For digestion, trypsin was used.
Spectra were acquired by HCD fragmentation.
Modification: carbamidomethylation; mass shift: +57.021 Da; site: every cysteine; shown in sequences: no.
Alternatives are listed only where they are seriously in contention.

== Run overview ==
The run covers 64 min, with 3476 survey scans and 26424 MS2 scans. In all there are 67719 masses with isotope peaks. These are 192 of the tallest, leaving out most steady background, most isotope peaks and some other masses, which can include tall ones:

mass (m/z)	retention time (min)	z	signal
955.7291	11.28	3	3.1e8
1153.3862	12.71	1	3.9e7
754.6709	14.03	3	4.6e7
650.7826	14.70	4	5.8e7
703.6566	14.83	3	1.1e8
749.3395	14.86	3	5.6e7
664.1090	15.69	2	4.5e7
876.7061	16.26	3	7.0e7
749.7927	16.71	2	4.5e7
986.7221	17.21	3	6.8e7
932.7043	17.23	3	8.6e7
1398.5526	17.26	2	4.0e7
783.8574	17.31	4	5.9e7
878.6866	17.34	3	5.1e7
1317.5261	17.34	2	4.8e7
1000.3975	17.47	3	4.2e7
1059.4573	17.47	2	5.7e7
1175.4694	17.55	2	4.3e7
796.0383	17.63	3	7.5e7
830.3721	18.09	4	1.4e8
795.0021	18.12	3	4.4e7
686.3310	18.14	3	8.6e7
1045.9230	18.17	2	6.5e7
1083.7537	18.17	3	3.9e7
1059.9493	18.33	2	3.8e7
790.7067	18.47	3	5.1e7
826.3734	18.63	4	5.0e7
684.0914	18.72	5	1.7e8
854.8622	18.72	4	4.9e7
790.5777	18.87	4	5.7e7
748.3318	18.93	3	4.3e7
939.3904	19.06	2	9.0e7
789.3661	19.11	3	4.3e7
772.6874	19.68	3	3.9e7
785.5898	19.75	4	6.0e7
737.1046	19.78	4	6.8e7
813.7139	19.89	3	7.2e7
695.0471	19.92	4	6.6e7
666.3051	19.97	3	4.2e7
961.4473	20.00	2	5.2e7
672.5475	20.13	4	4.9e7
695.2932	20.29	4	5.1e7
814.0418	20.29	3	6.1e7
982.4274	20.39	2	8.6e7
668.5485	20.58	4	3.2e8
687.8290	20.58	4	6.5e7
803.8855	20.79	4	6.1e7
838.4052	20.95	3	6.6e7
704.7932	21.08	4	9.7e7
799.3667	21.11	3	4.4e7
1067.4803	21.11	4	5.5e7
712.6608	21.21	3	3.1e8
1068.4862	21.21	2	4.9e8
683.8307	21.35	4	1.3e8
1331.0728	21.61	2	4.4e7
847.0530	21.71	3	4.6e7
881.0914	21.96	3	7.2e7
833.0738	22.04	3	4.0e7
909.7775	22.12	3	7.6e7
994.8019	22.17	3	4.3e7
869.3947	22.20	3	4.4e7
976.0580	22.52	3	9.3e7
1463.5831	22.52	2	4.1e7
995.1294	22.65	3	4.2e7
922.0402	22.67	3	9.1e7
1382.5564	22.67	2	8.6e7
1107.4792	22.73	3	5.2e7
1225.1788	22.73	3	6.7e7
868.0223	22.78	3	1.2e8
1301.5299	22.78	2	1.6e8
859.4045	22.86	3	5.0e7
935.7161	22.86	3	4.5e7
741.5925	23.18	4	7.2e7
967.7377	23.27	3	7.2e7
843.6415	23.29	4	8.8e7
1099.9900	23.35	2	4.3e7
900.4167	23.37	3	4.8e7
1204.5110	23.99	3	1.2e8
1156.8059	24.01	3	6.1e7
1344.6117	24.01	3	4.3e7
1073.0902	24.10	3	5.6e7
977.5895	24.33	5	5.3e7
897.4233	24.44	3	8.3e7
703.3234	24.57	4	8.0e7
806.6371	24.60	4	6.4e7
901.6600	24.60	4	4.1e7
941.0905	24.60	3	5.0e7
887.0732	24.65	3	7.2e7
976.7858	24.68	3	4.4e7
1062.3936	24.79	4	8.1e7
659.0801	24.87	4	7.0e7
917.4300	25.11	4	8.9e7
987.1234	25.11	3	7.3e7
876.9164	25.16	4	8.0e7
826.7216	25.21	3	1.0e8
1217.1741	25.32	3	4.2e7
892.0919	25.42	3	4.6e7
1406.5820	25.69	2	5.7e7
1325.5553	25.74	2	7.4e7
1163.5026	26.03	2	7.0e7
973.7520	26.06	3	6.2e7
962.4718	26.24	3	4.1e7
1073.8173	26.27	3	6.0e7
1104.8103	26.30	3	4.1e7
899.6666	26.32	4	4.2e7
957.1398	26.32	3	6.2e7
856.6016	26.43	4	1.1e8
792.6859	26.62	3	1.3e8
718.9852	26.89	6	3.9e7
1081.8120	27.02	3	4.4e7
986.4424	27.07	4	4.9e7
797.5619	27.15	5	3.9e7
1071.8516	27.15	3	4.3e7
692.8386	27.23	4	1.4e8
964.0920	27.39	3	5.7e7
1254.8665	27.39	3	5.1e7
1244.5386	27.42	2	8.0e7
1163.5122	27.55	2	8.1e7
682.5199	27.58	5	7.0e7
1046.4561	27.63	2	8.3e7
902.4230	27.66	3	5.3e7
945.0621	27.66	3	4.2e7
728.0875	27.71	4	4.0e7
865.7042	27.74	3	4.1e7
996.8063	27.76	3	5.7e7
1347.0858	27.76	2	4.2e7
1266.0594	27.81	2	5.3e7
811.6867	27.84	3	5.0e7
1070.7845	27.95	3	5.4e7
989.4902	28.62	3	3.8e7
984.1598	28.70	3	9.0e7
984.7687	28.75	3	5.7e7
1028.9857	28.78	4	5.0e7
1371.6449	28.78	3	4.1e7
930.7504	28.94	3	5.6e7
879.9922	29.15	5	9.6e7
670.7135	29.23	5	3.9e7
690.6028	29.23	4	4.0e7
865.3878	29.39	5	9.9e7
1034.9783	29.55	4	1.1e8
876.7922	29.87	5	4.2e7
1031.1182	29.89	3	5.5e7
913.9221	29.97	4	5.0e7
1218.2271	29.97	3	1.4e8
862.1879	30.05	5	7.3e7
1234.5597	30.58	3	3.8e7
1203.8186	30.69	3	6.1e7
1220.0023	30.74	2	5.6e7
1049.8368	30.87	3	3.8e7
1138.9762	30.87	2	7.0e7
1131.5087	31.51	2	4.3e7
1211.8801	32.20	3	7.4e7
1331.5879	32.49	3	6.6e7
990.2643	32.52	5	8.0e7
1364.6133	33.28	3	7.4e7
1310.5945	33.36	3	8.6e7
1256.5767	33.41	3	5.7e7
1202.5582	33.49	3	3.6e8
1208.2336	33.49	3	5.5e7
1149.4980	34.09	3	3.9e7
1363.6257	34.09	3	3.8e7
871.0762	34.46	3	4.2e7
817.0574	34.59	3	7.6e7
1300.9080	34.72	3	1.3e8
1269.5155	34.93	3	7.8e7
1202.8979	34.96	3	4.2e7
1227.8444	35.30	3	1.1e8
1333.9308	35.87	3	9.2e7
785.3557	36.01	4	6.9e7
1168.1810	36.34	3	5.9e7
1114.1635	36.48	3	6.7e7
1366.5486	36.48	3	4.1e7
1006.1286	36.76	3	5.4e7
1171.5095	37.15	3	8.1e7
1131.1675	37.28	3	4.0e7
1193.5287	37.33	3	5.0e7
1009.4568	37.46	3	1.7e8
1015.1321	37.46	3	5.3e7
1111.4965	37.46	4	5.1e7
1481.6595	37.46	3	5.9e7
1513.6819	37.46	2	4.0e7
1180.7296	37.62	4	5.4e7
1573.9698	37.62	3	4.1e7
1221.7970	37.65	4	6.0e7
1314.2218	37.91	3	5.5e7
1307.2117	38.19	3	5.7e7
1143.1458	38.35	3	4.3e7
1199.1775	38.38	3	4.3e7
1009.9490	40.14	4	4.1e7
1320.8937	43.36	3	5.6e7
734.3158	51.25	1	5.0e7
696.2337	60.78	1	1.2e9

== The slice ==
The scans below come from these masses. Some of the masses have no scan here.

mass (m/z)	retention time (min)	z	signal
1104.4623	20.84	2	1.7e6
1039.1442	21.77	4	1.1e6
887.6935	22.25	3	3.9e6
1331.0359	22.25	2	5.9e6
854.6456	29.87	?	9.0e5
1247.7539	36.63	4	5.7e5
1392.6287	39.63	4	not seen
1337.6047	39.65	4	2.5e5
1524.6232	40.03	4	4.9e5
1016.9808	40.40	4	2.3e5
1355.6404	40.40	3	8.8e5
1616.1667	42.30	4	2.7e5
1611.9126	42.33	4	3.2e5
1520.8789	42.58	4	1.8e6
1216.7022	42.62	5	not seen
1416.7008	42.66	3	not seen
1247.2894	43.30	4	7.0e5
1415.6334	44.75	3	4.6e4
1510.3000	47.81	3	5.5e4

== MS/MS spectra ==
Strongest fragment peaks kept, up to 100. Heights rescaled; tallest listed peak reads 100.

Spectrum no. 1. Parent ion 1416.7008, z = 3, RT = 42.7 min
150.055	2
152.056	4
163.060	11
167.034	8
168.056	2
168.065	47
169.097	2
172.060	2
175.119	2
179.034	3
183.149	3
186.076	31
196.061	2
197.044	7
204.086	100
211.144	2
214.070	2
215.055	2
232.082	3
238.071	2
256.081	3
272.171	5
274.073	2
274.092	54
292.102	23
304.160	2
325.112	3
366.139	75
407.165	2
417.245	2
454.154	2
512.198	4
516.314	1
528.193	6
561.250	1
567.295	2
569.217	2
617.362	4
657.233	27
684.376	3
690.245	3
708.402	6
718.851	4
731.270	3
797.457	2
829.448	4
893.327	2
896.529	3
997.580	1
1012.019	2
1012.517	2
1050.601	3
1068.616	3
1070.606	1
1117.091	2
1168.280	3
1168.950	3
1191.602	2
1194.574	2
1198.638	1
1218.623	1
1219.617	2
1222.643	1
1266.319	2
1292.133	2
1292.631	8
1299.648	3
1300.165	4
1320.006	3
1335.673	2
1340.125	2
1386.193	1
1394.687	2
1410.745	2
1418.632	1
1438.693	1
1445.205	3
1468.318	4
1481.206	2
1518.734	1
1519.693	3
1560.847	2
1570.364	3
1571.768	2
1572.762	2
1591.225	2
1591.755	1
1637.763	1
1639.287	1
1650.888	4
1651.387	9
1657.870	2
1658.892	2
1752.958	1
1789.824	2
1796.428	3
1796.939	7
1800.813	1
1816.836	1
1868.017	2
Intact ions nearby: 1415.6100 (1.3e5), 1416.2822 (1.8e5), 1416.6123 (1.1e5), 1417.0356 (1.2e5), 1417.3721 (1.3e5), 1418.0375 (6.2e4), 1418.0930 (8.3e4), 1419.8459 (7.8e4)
Ions assigned: no assignments
Best match: unknown

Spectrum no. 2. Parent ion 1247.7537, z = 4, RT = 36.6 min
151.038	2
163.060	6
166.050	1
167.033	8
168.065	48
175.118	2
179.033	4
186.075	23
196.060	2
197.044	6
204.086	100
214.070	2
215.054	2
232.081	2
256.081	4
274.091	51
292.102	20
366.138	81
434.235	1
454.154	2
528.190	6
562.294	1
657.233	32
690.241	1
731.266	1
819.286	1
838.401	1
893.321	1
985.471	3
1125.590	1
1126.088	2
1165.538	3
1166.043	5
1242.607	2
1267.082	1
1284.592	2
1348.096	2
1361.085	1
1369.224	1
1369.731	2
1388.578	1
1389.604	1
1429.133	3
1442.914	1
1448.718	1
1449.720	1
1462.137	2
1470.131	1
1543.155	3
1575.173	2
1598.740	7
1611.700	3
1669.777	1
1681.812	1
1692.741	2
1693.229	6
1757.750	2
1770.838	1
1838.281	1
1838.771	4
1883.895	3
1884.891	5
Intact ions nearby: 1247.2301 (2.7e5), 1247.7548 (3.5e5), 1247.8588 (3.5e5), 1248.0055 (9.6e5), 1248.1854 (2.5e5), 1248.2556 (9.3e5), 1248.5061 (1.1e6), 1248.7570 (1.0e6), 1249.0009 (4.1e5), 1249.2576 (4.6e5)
Ions assigned: 175.118 -> y(1); 434.235 -> y(4); 562.294 -> y(5); 838.401 -> y(7); 985.471 -> y(8); 1242.607 -> y(11); 1598.740 -> y(15); 1669.777 -> y(16); 1770.838 -> y(17); 1883.895 -> y(18); 168.065 -> oxonium HexNAc-2H2O; 186.075 -> oxonium HexNAc-H2O; 204.086 -> oxonium HexNAc; 274.091 -> oxonium NeuAc-H2O; 292.102 -> oxonium NeuAc; 366.138 -> oxonium HexHexNAc; 528.190 -> oxonium Hex2HexNAc; 657.233 -> oxonium HexHexNAcNeuAc; 1165.538 -> Y1^2; 1267.082 -> Y2^2; 1348.096 -> Y3^2; 1429.133 -> Y4^2; 1166.043 -> Y1^2 M+1; 1884.891 -> y(18) M+1
Best match: EN[Glycan:HexNAc5Hex6NeuAc3]LTAPGSDSAVFFEQGTTR
Chance of being right: 0.90

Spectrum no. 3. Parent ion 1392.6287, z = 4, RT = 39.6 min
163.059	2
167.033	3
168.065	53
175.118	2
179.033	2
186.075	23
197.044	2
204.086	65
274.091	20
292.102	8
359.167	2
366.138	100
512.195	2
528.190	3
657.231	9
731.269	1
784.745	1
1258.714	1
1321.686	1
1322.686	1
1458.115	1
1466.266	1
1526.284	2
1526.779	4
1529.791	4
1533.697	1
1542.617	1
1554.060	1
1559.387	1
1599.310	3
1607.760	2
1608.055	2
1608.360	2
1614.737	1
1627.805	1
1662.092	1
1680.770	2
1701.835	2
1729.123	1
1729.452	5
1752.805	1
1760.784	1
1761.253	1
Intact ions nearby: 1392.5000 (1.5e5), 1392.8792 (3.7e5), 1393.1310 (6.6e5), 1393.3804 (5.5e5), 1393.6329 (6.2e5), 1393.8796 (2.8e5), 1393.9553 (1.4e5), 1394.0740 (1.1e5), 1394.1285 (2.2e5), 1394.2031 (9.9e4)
Ions assigned: no assignments
Best match: unidentified

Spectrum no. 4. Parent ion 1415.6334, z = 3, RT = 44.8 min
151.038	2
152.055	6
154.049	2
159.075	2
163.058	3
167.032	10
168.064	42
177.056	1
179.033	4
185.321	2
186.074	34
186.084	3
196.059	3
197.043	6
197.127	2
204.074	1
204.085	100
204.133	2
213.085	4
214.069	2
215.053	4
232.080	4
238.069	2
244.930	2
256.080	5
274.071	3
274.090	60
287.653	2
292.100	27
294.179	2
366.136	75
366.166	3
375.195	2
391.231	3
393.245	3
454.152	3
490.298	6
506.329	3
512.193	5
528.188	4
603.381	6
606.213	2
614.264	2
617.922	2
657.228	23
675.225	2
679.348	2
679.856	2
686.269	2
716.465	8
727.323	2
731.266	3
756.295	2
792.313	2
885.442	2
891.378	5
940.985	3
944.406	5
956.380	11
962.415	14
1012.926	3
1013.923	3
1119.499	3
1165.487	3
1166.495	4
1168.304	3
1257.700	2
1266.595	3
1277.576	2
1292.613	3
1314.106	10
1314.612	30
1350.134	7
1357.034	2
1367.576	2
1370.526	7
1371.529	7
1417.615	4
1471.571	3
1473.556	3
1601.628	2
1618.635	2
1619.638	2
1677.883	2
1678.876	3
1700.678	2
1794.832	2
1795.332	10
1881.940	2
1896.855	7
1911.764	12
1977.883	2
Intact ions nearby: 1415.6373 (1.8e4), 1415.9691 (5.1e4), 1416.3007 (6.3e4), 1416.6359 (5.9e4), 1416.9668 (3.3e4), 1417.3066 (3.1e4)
Ions assigned: no assignments
Best match: no peptide assigned

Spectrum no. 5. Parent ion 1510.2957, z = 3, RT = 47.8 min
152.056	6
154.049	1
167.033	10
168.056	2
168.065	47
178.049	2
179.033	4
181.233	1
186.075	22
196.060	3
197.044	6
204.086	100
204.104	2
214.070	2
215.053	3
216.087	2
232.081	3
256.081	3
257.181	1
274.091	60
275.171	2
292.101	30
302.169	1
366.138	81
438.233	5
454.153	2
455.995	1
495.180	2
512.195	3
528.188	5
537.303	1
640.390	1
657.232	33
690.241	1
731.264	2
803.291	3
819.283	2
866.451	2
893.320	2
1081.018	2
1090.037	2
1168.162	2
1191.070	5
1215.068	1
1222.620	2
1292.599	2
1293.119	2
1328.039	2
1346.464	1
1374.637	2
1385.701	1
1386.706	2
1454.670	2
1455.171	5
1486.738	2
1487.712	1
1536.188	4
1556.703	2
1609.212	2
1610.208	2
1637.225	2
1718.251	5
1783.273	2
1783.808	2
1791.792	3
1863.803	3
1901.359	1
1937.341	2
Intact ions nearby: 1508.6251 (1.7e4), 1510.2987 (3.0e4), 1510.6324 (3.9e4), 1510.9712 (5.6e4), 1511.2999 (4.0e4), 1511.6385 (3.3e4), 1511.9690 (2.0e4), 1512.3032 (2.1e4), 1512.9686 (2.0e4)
Ions assigned: 275.171 -> y(3); 438.233 -> y(4); 537.303 -> y(5); 866.451 -> y(8); 1222.620 -> y(11); 1385.701 -> y(12); 1486.738 -> y(13); 302.169 -> b(3); 168.065 -> oxonium HexNAc-2H2O; 186.075 -> oxonium HexNAc-H2O; 204.086 -> oxonium HexNAc; 274.091 -> oxonium NeuAc-H2O; 292.101 -> oxonium NeuAc; 366.138 -> oxonium HexHexNAc; 512.195 -> oxonium HexHexNAcFuc; 528.188 -> oxonium Hex2HexNAc; 657.232 -> oxonium HexHexNAcNeuAc; 1191.070 -> Y1^2; 1292.599 -> Y2^2; 1454.670 -> Y4^2; 1386.706 -> y(12) M+1; 1455.171 -> Y4^2 M+1
Best match: SLTFN[Glycan:HexNAc4Hex5Fuc1NeuAc2]ETYQDISELVYGAK
Chance of being right: 0.90

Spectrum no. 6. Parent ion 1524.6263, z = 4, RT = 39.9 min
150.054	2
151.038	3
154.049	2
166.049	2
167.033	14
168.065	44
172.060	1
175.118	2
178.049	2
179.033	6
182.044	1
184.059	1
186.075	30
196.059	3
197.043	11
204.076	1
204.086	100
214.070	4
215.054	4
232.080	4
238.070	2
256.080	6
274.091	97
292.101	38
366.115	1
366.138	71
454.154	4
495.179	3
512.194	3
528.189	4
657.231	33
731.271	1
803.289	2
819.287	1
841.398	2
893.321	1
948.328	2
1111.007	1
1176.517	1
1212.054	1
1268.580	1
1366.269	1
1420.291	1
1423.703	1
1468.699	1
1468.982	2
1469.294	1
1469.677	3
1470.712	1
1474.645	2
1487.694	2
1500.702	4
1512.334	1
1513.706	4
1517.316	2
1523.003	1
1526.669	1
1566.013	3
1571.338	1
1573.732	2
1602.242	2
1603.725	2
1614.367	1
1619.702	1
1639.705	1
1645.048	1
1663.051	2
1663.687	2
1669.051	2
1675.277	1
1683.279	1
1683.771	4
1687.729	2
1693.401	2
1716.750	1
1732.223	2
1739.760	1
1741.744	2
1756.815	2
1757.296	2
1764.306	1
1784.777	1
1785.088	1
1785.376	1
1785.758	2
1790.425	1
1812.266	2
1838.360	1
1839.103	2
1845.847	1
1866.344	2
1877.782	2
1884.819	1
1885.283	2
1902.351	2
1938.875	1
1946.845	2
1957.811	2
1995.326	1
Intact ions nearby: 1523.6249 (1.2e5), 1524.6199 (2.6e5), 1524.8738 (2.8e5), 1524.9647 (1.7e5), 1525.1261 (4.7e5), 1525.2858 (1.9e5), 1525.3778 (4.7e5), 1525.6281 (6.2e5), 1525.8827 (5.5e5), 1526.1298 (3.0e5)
Ions assigned: 175.118 -> y(1); 1423.703 -> y(12); 841.398 -> b(7); 1176.517 -> b(10); 1487.694 -> b(13); 1469.677 -> b(13)-18; 168.065 -> oxonium HexNAc-2H2O; 186.075 -> oxonium HexNAc-H2O; 204.086 -> oxonium HexNAc; 274.091 -> oxonium NeuAc-H2O; 292.101 -> oxonium NeuAc; 366.138 -> oxonium HexHexNAc; 512.194 -> oxonium HexHexNAcFuc; 528.189 -> oxonium Hex2HexNAc; 657.231 -> oxonium HexHexNAcNeuAc; 1500.702 -> Y1^2; 1573.732 -> Y1+Fuc^2; 1602.242 -> Y2^2; 1675.277 -> Y2+Fuc^2; 1683.279 -> Y3^2; 1764.306 -> Y4^2; 1683.771 -> Y3^2 M+1
Best match: VSLPCHFSTM[Oxidation]PTLPPSYN[Glycan:HexNAc5Hex6Fuc1NeuAc4]TSEFLR
Chance of being right: 0.90

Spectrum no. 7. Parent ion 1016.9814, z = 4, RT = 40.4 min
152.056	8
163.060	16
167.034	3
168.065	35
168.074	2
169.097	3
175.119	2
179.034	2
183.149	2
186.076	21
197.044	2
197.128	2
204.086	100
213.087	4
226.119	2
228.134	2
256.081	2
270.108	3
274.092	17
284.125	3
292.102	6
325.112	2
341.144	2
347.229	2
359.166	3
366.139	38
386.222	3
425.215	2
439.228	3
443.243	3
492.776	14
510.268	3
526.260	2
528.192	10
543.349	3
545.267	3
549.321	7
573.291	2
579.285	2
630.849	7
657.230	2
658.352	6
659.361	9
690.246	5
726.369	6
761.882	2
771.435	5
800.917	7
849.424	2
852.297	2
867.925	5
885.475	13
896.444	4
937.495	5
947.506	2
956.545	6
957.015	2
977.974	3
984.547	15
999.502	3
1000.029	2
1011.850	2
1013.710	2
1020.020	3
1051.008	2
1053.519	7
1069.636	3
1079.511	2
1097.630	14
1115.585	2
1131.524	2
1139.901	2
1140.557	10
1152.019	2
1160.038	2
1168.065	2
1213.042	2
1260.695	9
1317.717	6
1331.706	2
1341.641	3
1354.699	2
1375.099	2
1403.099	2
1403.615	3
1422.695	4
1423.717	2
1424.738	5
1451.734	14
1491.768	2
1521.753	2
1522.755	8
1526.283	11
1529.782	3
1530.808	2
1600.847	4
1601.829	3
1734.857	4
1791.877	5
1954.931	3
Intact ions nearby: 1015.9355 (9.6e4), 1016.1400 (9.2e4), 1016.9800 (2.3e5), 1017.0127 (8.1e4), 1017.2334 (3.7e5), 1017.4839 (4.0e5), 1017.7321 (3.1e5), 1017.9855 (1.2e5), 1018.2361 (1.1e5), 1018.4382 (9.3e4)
Ions assigned: 175.119 -> y(1); 425.215 -> y(3); 526.260 -> y(4); 359.166 -> b(3); 545.267 -> b(5); 658.352 -> b(6); 771.435 -> b(7); 386.222 -> b(7)^2; 885.475 -> b(8); 443.243 -> b(8)^2; 984.547 -> b(9); 492.776 -> b(9)^2; 1097.630 -> b(10); 549.321 -> b(10)^2; 1260.695 -> b(11); 630.849 -> b(11)^2; 1317.717 -> b(12); 659.361 -> b(12)^2; 1529.782 -> b(14); 1600.847 -> b(15); 800.917 -> b(15)^2; 1000.029 -> b(19)^2; 867.925 -> y(16)-17^2; 947.506 -> b(18)-18^2; 1069.636 -> a(10); 168.065 -> oxonium HexNAc-2H2O; 186.076 -> oxonium HexNAc-H2O; 204.086 -> oxonium HexNAc; 366.139 -> oxonium HexHexNAc; 528.192 -> oxonium Hex2HexNAc; 1424.738 -> Y0^2; 1526.283 -> Y1^2; 169.097 -> int AP; 213.087 -> int PD; 228.134 -> int LN; 270.108 -> int GPD; 284.125 -> int PDA; 341.144 -> int GPDA
Best match: RSDSVILNVLYGPDAPTISPLNTSYR carrying about 1216 Da of N-glycan of unsettled composition
Chance of being right: 0.90

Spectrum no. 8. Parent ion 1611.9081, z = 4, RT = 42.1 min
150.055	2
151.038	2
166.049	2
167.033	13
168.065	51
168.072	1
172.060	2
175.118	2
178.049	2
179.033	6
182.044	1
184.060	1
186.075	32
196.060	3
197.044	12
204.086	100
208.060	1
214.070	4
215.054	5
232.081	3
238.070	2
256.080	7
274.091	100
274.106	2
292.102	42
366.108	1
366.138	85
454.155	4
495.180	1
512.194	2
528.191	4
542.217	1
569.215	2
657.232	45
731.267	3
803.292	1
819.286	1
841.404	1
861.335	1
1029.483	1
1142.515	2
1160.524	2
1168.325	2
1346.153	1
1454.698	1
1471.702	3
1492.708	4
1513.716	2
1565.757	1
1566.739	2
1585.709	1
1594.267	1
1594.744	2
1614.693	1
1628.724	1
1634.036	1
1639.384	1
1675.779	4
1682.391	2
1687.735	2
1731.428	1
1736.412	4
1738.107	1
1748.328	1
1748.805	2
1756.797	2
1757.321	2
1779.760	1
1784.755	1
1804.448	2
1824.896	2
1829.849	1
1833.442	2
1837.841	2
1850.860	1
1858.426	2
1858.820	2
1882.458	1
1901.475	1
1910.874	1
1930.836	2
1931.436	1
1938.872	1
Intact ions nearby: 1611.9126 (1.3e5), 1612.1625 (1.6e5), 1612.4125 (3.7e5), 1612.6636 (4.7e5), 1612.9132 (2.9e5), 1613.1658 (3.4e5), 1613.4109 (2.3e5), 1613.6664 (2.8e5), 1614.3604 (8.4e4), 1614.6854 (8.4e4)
Ions assigned: 175.118 -> y(1); 841.404 -> b(7); 1029.483 -> b(9); 1160.524 -> b(10); 1471.702 -> b(13); 1142.515 -> b(10)-18; 168.065 -> oxonium HexNAc-2H2O; 186.075 -> oxonium HexNAc-H2O; 204.086 -> oxonium HexNAc; 274.091 -> oxonium NeuAc-H2O; 292.102 -> oxonium NeuAc; 366.138 -> oxonium HexHexNAc; 512.194 -> oxonium HexHexNAcFuc; 528.191 -> oxonium Hex2HexNAc; 657.232 -> oxonium HexHexNAcNeuAc; 1492.708 -> Y1^2; 1594.267 -> Y2^2; 542.217 -> int PCHF
Best match: VSLPCHFSTMPTLPPSYN[Glycan:HexNAc6Hex7Fuc1NeuAc4]TSEFLR
Chance of being right: 0.90

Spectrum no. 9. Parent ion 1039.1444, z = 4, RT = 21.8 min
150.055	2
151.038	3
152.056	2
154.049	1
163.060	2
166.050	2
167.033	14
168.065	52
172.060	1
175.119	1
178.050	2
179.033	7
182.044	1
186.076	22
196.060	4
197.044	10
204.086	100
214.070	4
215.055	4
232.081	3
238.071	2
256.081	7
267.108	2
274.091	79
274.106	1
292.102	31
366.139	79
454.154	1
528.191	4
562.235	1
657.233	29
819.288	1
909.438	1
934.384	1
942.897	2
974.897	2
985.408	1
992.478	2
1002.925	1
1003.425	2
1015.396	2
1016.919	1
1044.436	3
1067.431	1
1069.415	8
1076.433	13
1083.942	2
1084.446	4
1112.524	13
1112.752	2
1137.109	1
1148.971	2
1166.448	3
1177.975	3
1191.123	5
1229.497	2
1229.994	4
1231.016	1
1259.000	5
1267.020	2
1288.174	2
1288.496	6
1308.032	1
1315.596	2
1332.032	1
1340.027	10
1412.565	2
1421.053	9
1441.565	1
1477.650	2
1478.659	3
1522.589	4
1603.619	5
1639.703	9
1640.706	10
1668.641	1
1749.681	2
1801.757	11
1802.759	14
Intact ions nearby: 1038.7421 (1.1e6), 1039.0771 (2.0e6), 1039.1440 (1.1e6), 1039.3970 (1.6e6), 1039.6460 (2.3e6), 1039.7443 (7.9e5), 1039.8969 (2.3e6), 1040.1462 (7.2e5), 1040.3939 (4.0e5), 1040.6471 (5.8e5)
Ions assigned: 175.119 -> y(1); 985.408 -> y(8); 267.108 -> b(2); 168.065 -> oxonium HexNAc-2H2O; 186.076 -> oxonium HexNAc-H2O; 204.086 -> oxonium HexNAc; 274.091 -> oxonium NeuAc-H2O; 292.102 -> oxonium NeuAc; 366.139 -> oxonium HexHexNAc; 528.191 -> oxonium Hex2HexNAc; 657.233 -> oxonium HexHexNAcNeuAc; 974.897 -> Y0^2; 1076.433 -> Y1^2; 1177.975 -> Y2^2; 1259.000 -> Y3^2; 1340.027 -> Y4^2; 1421.053 -> Y5^2
Best match: HEEGHM[Oxidation]LNCTCFGQGR plus an N-glycan near 2205 Da; its composition is open
Chance of being right: 0.90

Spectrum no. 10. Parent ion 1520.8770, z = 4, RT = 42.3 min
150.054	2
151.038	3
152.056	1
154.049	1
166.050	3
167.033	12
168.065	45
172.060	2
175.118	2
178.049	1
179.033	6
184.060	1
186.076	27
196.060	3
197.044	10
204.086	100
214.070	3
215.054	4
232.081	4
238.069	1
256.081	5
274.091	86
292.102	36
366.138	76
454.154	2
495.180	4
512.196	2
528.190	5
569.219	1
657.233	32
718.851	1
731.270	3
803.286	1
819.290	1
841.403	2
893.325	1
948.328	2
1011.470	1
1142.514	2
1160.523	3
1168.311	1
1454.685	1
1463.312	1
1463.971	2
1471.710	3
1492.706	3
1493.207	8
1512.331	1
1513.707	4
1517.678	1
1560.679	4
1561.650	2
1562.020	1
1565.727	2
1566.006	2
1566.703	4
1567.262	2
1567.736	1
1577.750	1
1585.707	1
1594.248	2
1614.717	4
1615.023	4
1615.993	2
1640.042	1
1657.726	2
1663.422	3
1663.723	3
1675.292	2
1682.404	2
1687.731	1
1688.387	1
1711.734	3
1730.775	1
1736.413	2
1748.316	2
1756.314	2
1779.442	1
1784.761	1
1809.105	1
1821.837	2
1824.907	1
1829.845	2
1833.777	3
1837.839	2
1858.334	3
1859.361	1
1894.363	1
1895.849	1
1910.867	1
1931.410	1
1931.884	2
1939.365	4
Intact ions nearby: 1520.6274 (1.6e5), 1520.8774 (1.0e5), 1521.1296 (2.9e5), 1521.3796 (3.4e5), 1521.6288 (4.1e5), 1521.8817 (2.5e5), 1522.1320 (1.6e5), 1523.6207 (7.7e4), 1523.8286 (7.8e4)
Ions assigned: no assignments
Best match: not identified

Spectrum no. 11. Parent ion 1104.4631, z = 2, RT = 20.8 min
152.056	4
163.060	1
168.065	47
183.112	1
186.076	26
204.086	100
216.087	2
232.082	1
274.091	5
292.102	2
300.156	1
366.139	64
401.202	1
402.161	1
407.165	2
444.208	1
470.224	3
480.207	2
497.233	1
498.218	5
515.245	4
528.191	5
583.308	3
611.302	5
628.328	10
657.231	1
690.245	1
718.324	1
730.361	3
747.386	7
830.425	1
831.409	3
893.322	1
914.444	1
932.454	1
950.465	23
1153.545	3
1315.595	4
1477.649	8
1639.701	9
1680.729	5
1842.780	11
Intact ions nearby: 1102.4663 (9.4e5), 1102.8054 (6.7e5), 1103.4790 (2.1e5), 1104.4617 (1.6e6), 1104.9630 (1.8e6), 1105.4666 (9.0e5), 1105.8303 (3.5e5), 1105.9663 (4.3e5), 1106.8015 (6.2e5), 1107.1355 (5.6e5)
Ions assigned: 401.202 -> b(4); 515.245 -> b(5); 497.233 -> b(5)-18; 498.218 -> b(5)-17; 168.065 -> oxonium HexNAc-2H2O; 186.076 -> oxonium HexNAc-H2O; 204.086 -> oxonium HexNAc; 366.139 -> oxonium HexHexNAc; 528.191 -> oxonium Hex2HexNAc; 950.465 -> Y0; 1153.545 -> Y1; 1680.729 -> Y4; 1842.780 -> Y5; 402.161 -> int ASEN
Best match: LASENASMK carrying about 1257 Da of N-glycan of unsettled composition
Chance of being right: 0.90

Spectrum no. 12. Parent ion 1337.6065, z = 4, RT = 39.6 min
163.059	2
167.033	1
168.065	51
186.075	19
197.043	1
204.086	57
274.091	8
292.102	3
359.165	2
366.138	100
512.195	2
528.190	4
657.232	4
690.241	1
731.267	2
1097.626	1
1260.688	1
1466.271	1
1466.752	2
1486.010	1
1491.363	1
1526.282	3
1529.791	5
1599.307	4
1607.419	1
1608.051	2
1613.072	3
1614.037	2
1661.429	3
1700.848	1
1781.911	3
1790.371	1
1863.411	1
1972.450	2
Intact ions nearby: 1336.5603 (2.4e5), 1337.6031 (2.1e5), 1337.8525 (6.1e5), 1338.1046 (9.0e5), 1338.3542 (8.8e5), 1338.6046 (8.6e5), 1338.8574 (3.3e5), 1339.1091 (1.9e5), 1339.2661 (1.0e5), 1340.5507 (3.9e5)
Ions assigned: no assignments
Best match: unassigned

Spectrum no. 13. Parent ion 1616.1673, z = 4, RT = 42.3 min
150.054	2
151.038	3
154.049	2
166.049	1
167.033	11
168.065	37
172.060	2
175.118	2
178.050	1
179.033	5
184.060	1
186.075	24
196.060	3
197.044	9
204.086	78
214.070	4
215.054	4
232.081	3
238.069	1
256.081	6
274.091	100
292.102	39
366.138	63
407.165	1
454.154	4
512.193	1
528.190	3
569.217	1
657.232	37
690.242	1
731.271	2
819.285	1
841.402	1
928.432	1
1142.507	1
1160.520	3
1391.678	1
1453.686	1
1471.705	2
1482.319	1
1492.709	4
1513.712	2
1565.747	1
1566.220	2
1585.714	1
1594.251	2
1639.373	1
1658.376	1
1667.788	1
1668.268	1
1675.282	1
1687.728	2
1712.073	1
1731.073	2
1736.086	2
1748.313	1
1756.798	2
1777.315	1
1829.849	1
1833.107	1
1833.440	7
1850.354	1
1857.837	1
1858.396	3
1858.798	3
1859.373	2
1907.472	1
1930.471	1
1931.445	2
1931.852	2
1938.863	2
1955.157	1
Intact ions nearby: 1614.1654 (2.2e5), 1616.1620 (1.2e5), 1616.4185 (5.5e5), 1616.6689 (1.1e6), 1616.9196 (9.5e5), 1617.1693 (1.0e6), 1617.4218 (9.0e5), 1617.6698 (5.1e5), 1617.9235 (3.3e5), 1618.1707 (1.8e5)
Ions assigned: 175.118 -> y(1); 841.402 -> b(7); 928.432 -> b(8); 1160.520 -> b(10); 1471.705 -> b(13); 1142.507 -> b(10)-18; 1453.686 -> b(13)-18; 168.065 -> oxonium HexNAc-2H2O; 186.075 -> oxonium HexNAc-H2O; 204.086 -> oxonium HexNAc; 274.091 -> oxonium NeuAc-H2O; 292.102 -> oxonium NeuAc; 366.138 -> oxonium HexHexNAc; 512.193 -> oxonium HexHexNAcFuc; 528.190 -> oxonium Hex2HexNAc; 657.232 -> oxonium HexHexNAcNeuAc; 1492.709 -> Y1^2; 1565.747 -> Y1+Fuc^2; 1594.251 -> Y2^2; 1675.282 -> Y3^2
Best match: VSLPCHFSTMPTLPPSYNTSEFLR plus an N-glycan near 3680 Da; its composition is open
Chance of being right: 0.90

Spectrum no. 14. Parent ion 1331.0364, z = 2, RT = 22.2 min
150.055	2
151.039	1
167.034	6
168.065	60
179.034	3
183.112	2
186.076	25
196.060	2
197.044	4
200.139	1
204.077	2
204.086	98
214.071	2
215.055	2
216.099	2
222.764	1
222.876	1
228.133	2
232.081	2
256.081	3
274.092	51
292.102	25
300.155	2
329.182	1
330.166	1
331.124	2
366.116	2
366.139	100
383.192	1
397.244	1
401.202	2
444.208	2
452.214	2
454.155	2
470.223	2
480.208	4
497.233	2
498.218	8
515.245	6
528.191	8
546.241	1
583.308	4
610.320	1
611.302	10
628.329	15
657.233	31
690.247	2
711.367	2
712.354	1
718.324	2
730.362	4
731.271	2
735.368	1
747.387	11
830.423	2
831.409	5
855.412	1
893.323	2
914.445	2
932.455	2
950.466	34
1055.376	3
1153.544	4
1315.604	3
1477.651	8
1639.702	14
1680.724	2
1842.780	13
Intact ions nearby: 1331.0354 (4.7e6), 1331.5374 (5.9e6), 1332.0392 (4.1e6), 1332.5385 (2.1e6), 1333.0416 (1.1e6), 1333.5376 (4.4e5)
Ions assigned: 401.202 -> b(4); 515.245 -> b(5); 383.192 -> b(4)-18; 497.233 -> b(5)-18; 498.218 -> b(5)-17; 168.065 -> oxonium HexNAc-2H2O; 186.076 -> oxonium HexNAc-H2O; 204.086 -> oxonium HexNAc; 274.092 -> oxonium NeuAc-H2O; 292.102 -> oxonium NeuAc; 366.139 -> oxonium HexHexNAc; 528.191 -> oxonium Hex2HexNAc; 657.233 -> oxonium HexHexNAcNeuAc; 950.466 -> Y0; 1153.544 -> Y1; 1680.724 -> Y4; 1842.780 -> Y5; 331.124 -> int SEN
Best match: LASEN[Glycan:HexNAc3Hex5NeuAc1]ASMK
Chance of being right: 0.90

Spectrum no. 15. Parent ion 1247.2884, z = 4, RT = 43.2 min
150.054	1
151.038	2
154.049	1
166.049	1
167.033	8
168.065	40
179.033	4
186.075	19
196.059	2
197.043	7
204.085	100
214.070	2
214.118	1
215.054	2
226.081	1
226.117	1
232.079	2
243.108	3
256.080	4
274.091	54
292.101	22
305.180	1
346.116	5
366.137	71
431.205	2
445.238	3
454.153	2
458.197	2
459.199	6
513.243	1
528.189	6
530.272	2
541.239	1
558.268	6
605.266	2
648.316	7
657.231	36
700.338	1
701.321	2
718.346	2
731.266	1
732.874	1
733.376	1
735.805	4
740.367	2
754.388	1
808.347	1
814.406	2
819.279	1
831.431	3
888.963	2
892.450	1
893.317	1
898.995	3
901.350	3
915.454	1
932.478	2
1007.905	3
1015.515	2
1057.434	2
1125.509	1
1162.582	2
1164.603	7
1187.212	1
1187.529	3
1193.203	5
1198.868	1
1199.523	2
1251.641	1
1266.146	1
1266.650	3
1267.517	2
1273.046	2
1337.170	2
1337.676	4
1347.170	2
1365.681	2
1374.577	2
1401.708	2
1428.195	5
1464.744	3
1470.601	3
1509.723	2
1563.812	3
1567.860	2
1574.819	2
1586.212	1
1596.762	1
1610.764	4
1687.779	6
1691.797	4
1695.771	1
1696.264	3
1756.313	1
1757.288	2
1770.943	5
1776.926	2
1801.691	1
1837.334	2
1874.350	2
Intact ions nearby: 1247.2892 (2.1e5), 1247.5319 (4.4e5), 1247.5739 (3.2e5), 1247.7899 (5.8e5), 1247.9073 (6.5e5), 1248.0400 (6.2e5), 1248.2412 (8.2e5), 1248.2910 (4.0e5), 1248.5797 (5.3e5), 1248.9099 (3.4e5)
Ions assigned: no assignments
Best match: no reliable match

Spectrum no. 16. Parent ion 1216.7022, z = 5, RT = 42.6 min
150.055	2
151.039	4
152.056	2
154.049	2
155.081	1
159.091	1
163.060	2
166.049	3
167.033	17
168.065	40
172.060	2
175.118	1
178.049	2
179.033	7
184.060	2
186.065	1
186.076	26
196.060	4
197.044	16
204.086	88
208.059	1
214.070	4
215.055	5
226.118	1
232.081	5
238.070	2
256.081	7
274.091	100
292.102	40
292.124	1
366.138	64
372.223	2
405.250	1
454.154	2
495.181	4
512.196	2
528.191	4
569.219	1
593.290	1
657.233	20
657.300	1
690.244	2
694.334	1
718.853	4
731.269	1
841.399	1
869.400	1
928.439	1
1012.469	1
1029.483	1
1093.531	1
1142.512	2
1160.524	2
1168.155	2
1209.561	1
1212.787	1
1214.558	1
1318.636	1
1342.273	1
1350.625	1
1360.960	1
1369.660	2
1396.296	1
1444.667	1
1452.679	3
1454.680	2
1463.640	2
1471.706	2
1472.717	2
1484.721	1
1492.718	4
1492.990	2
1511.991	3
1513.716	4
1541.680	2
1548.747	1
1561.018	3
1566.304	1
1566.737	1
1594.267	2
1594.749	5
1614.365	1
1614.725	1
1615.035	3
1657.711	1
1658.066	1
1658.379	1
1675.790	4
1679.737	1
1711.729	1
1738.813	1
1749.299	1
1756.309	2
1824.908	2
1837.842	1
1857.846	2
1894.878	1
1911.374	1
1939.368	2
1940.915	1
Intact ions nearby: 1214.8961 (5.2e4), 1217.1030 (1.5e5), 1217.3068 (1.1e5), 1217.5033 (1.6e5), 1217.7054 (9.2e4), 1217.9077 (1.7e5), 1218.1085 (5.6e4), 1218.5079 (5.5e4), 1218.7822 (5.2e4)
Ions assigned: 175.118 -> y(1); 1940.915 -> y(17); 694.334 -> b(6); 841.399 -> b(7); 928.439 -> b(8); 1029.483 -> b(9); 1160.524 -> b(10); 1471.706 -> b(13); 1012.469 -> y(8)-17; 1142.512 -> b(10)-18; 168.065 -> oxonium HexNAc-2H2O; 186.076 -> oxonium HexNAc-H2O; 204.086 -> oxonium HexNAc; 274.091 -> oxonium NeuAc-H2O; 292.102 -> oxonium NeuAc; 366.138 -> oxonium HexHexNAc; 512.196 -> oxonium HexHexNAcFuc; 528.191 -> oxonium Hex2HexNAc; 657.233 -> oxonium HexHexNAcNeuAc; 1492.718 -> Y1^2; 1594.267 -> Y2^2; 1756.309 -> Y4^2; 1472.717 -> b(13) M+1
Best match: VSLPCHFSTMPTLPPSYN[Glycan:HexNAc5Hex6Fuc1NeuAc4]TSEFLR
Chance of being right: 0.90

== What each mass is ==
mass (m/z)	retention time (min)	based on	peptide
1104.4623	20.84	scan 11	LASENASMK plus an N-glycan near 1257 Da; its composition is open
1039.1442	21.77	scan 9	HEEGHM[Oxidation]LNCTCFGQGR with an N-glycan of about 2205 Da, composition not settled
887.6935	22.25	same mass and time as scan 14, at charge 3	LASEN[Glycan:HexNAc3Hex5NeuAc1]ASMK
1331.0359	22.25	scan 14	LASEN[Glycan:HexNAc3Hex5NeuAc1]ASMK
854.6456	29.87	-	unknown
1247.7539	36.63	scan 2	EN[Glycan:HexNAc5Hex6NeuAc3]LTAPGSDSAVFFEQGTTR
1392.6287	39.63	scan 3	unknown
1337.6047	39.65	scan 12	unknown
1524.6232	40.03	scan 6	VSLPCHFSTM[Oxidation]PTLPPSYN[Glycan:HexNAc5Hex6Fuc1NeuAc4]TSEFLR
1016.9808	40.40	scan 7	RSDSVILNVLYGPDAPTISPLNTSYR plus an N-glycan near 1216 Da; its composition is open
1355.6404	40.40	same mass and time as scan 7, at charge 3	RSDSVILNVLYGPDAPTISPLNTSYR plus an N-glycan near 1216 Da; its composition is open
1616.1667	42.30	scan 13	VSLPCHFSTMPTLPPSYNTSEFLR carrying about 3680 Da of N-glycan of unsettled composition
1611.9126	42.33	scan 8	VSLPCHFSTMPTLPPSYN[Glycan:HexNAc6Hex7Fuc1NeuAc4]TSEFLR
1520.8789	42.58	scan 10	unknown
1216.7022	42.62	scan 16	VSLPCHFSTMPTLPPSYN[Glycan:HexNAc5Hex6Fuc1NeuAc4]TSEFLR
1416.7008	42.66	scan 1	unknown
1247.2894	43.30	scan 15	unknown
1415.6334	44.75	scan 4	unknown
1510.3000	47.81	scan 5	SLTFN[Glycan:HexNAc4Hex5Fuc1NeuAc2]ETYQDISELVYGAK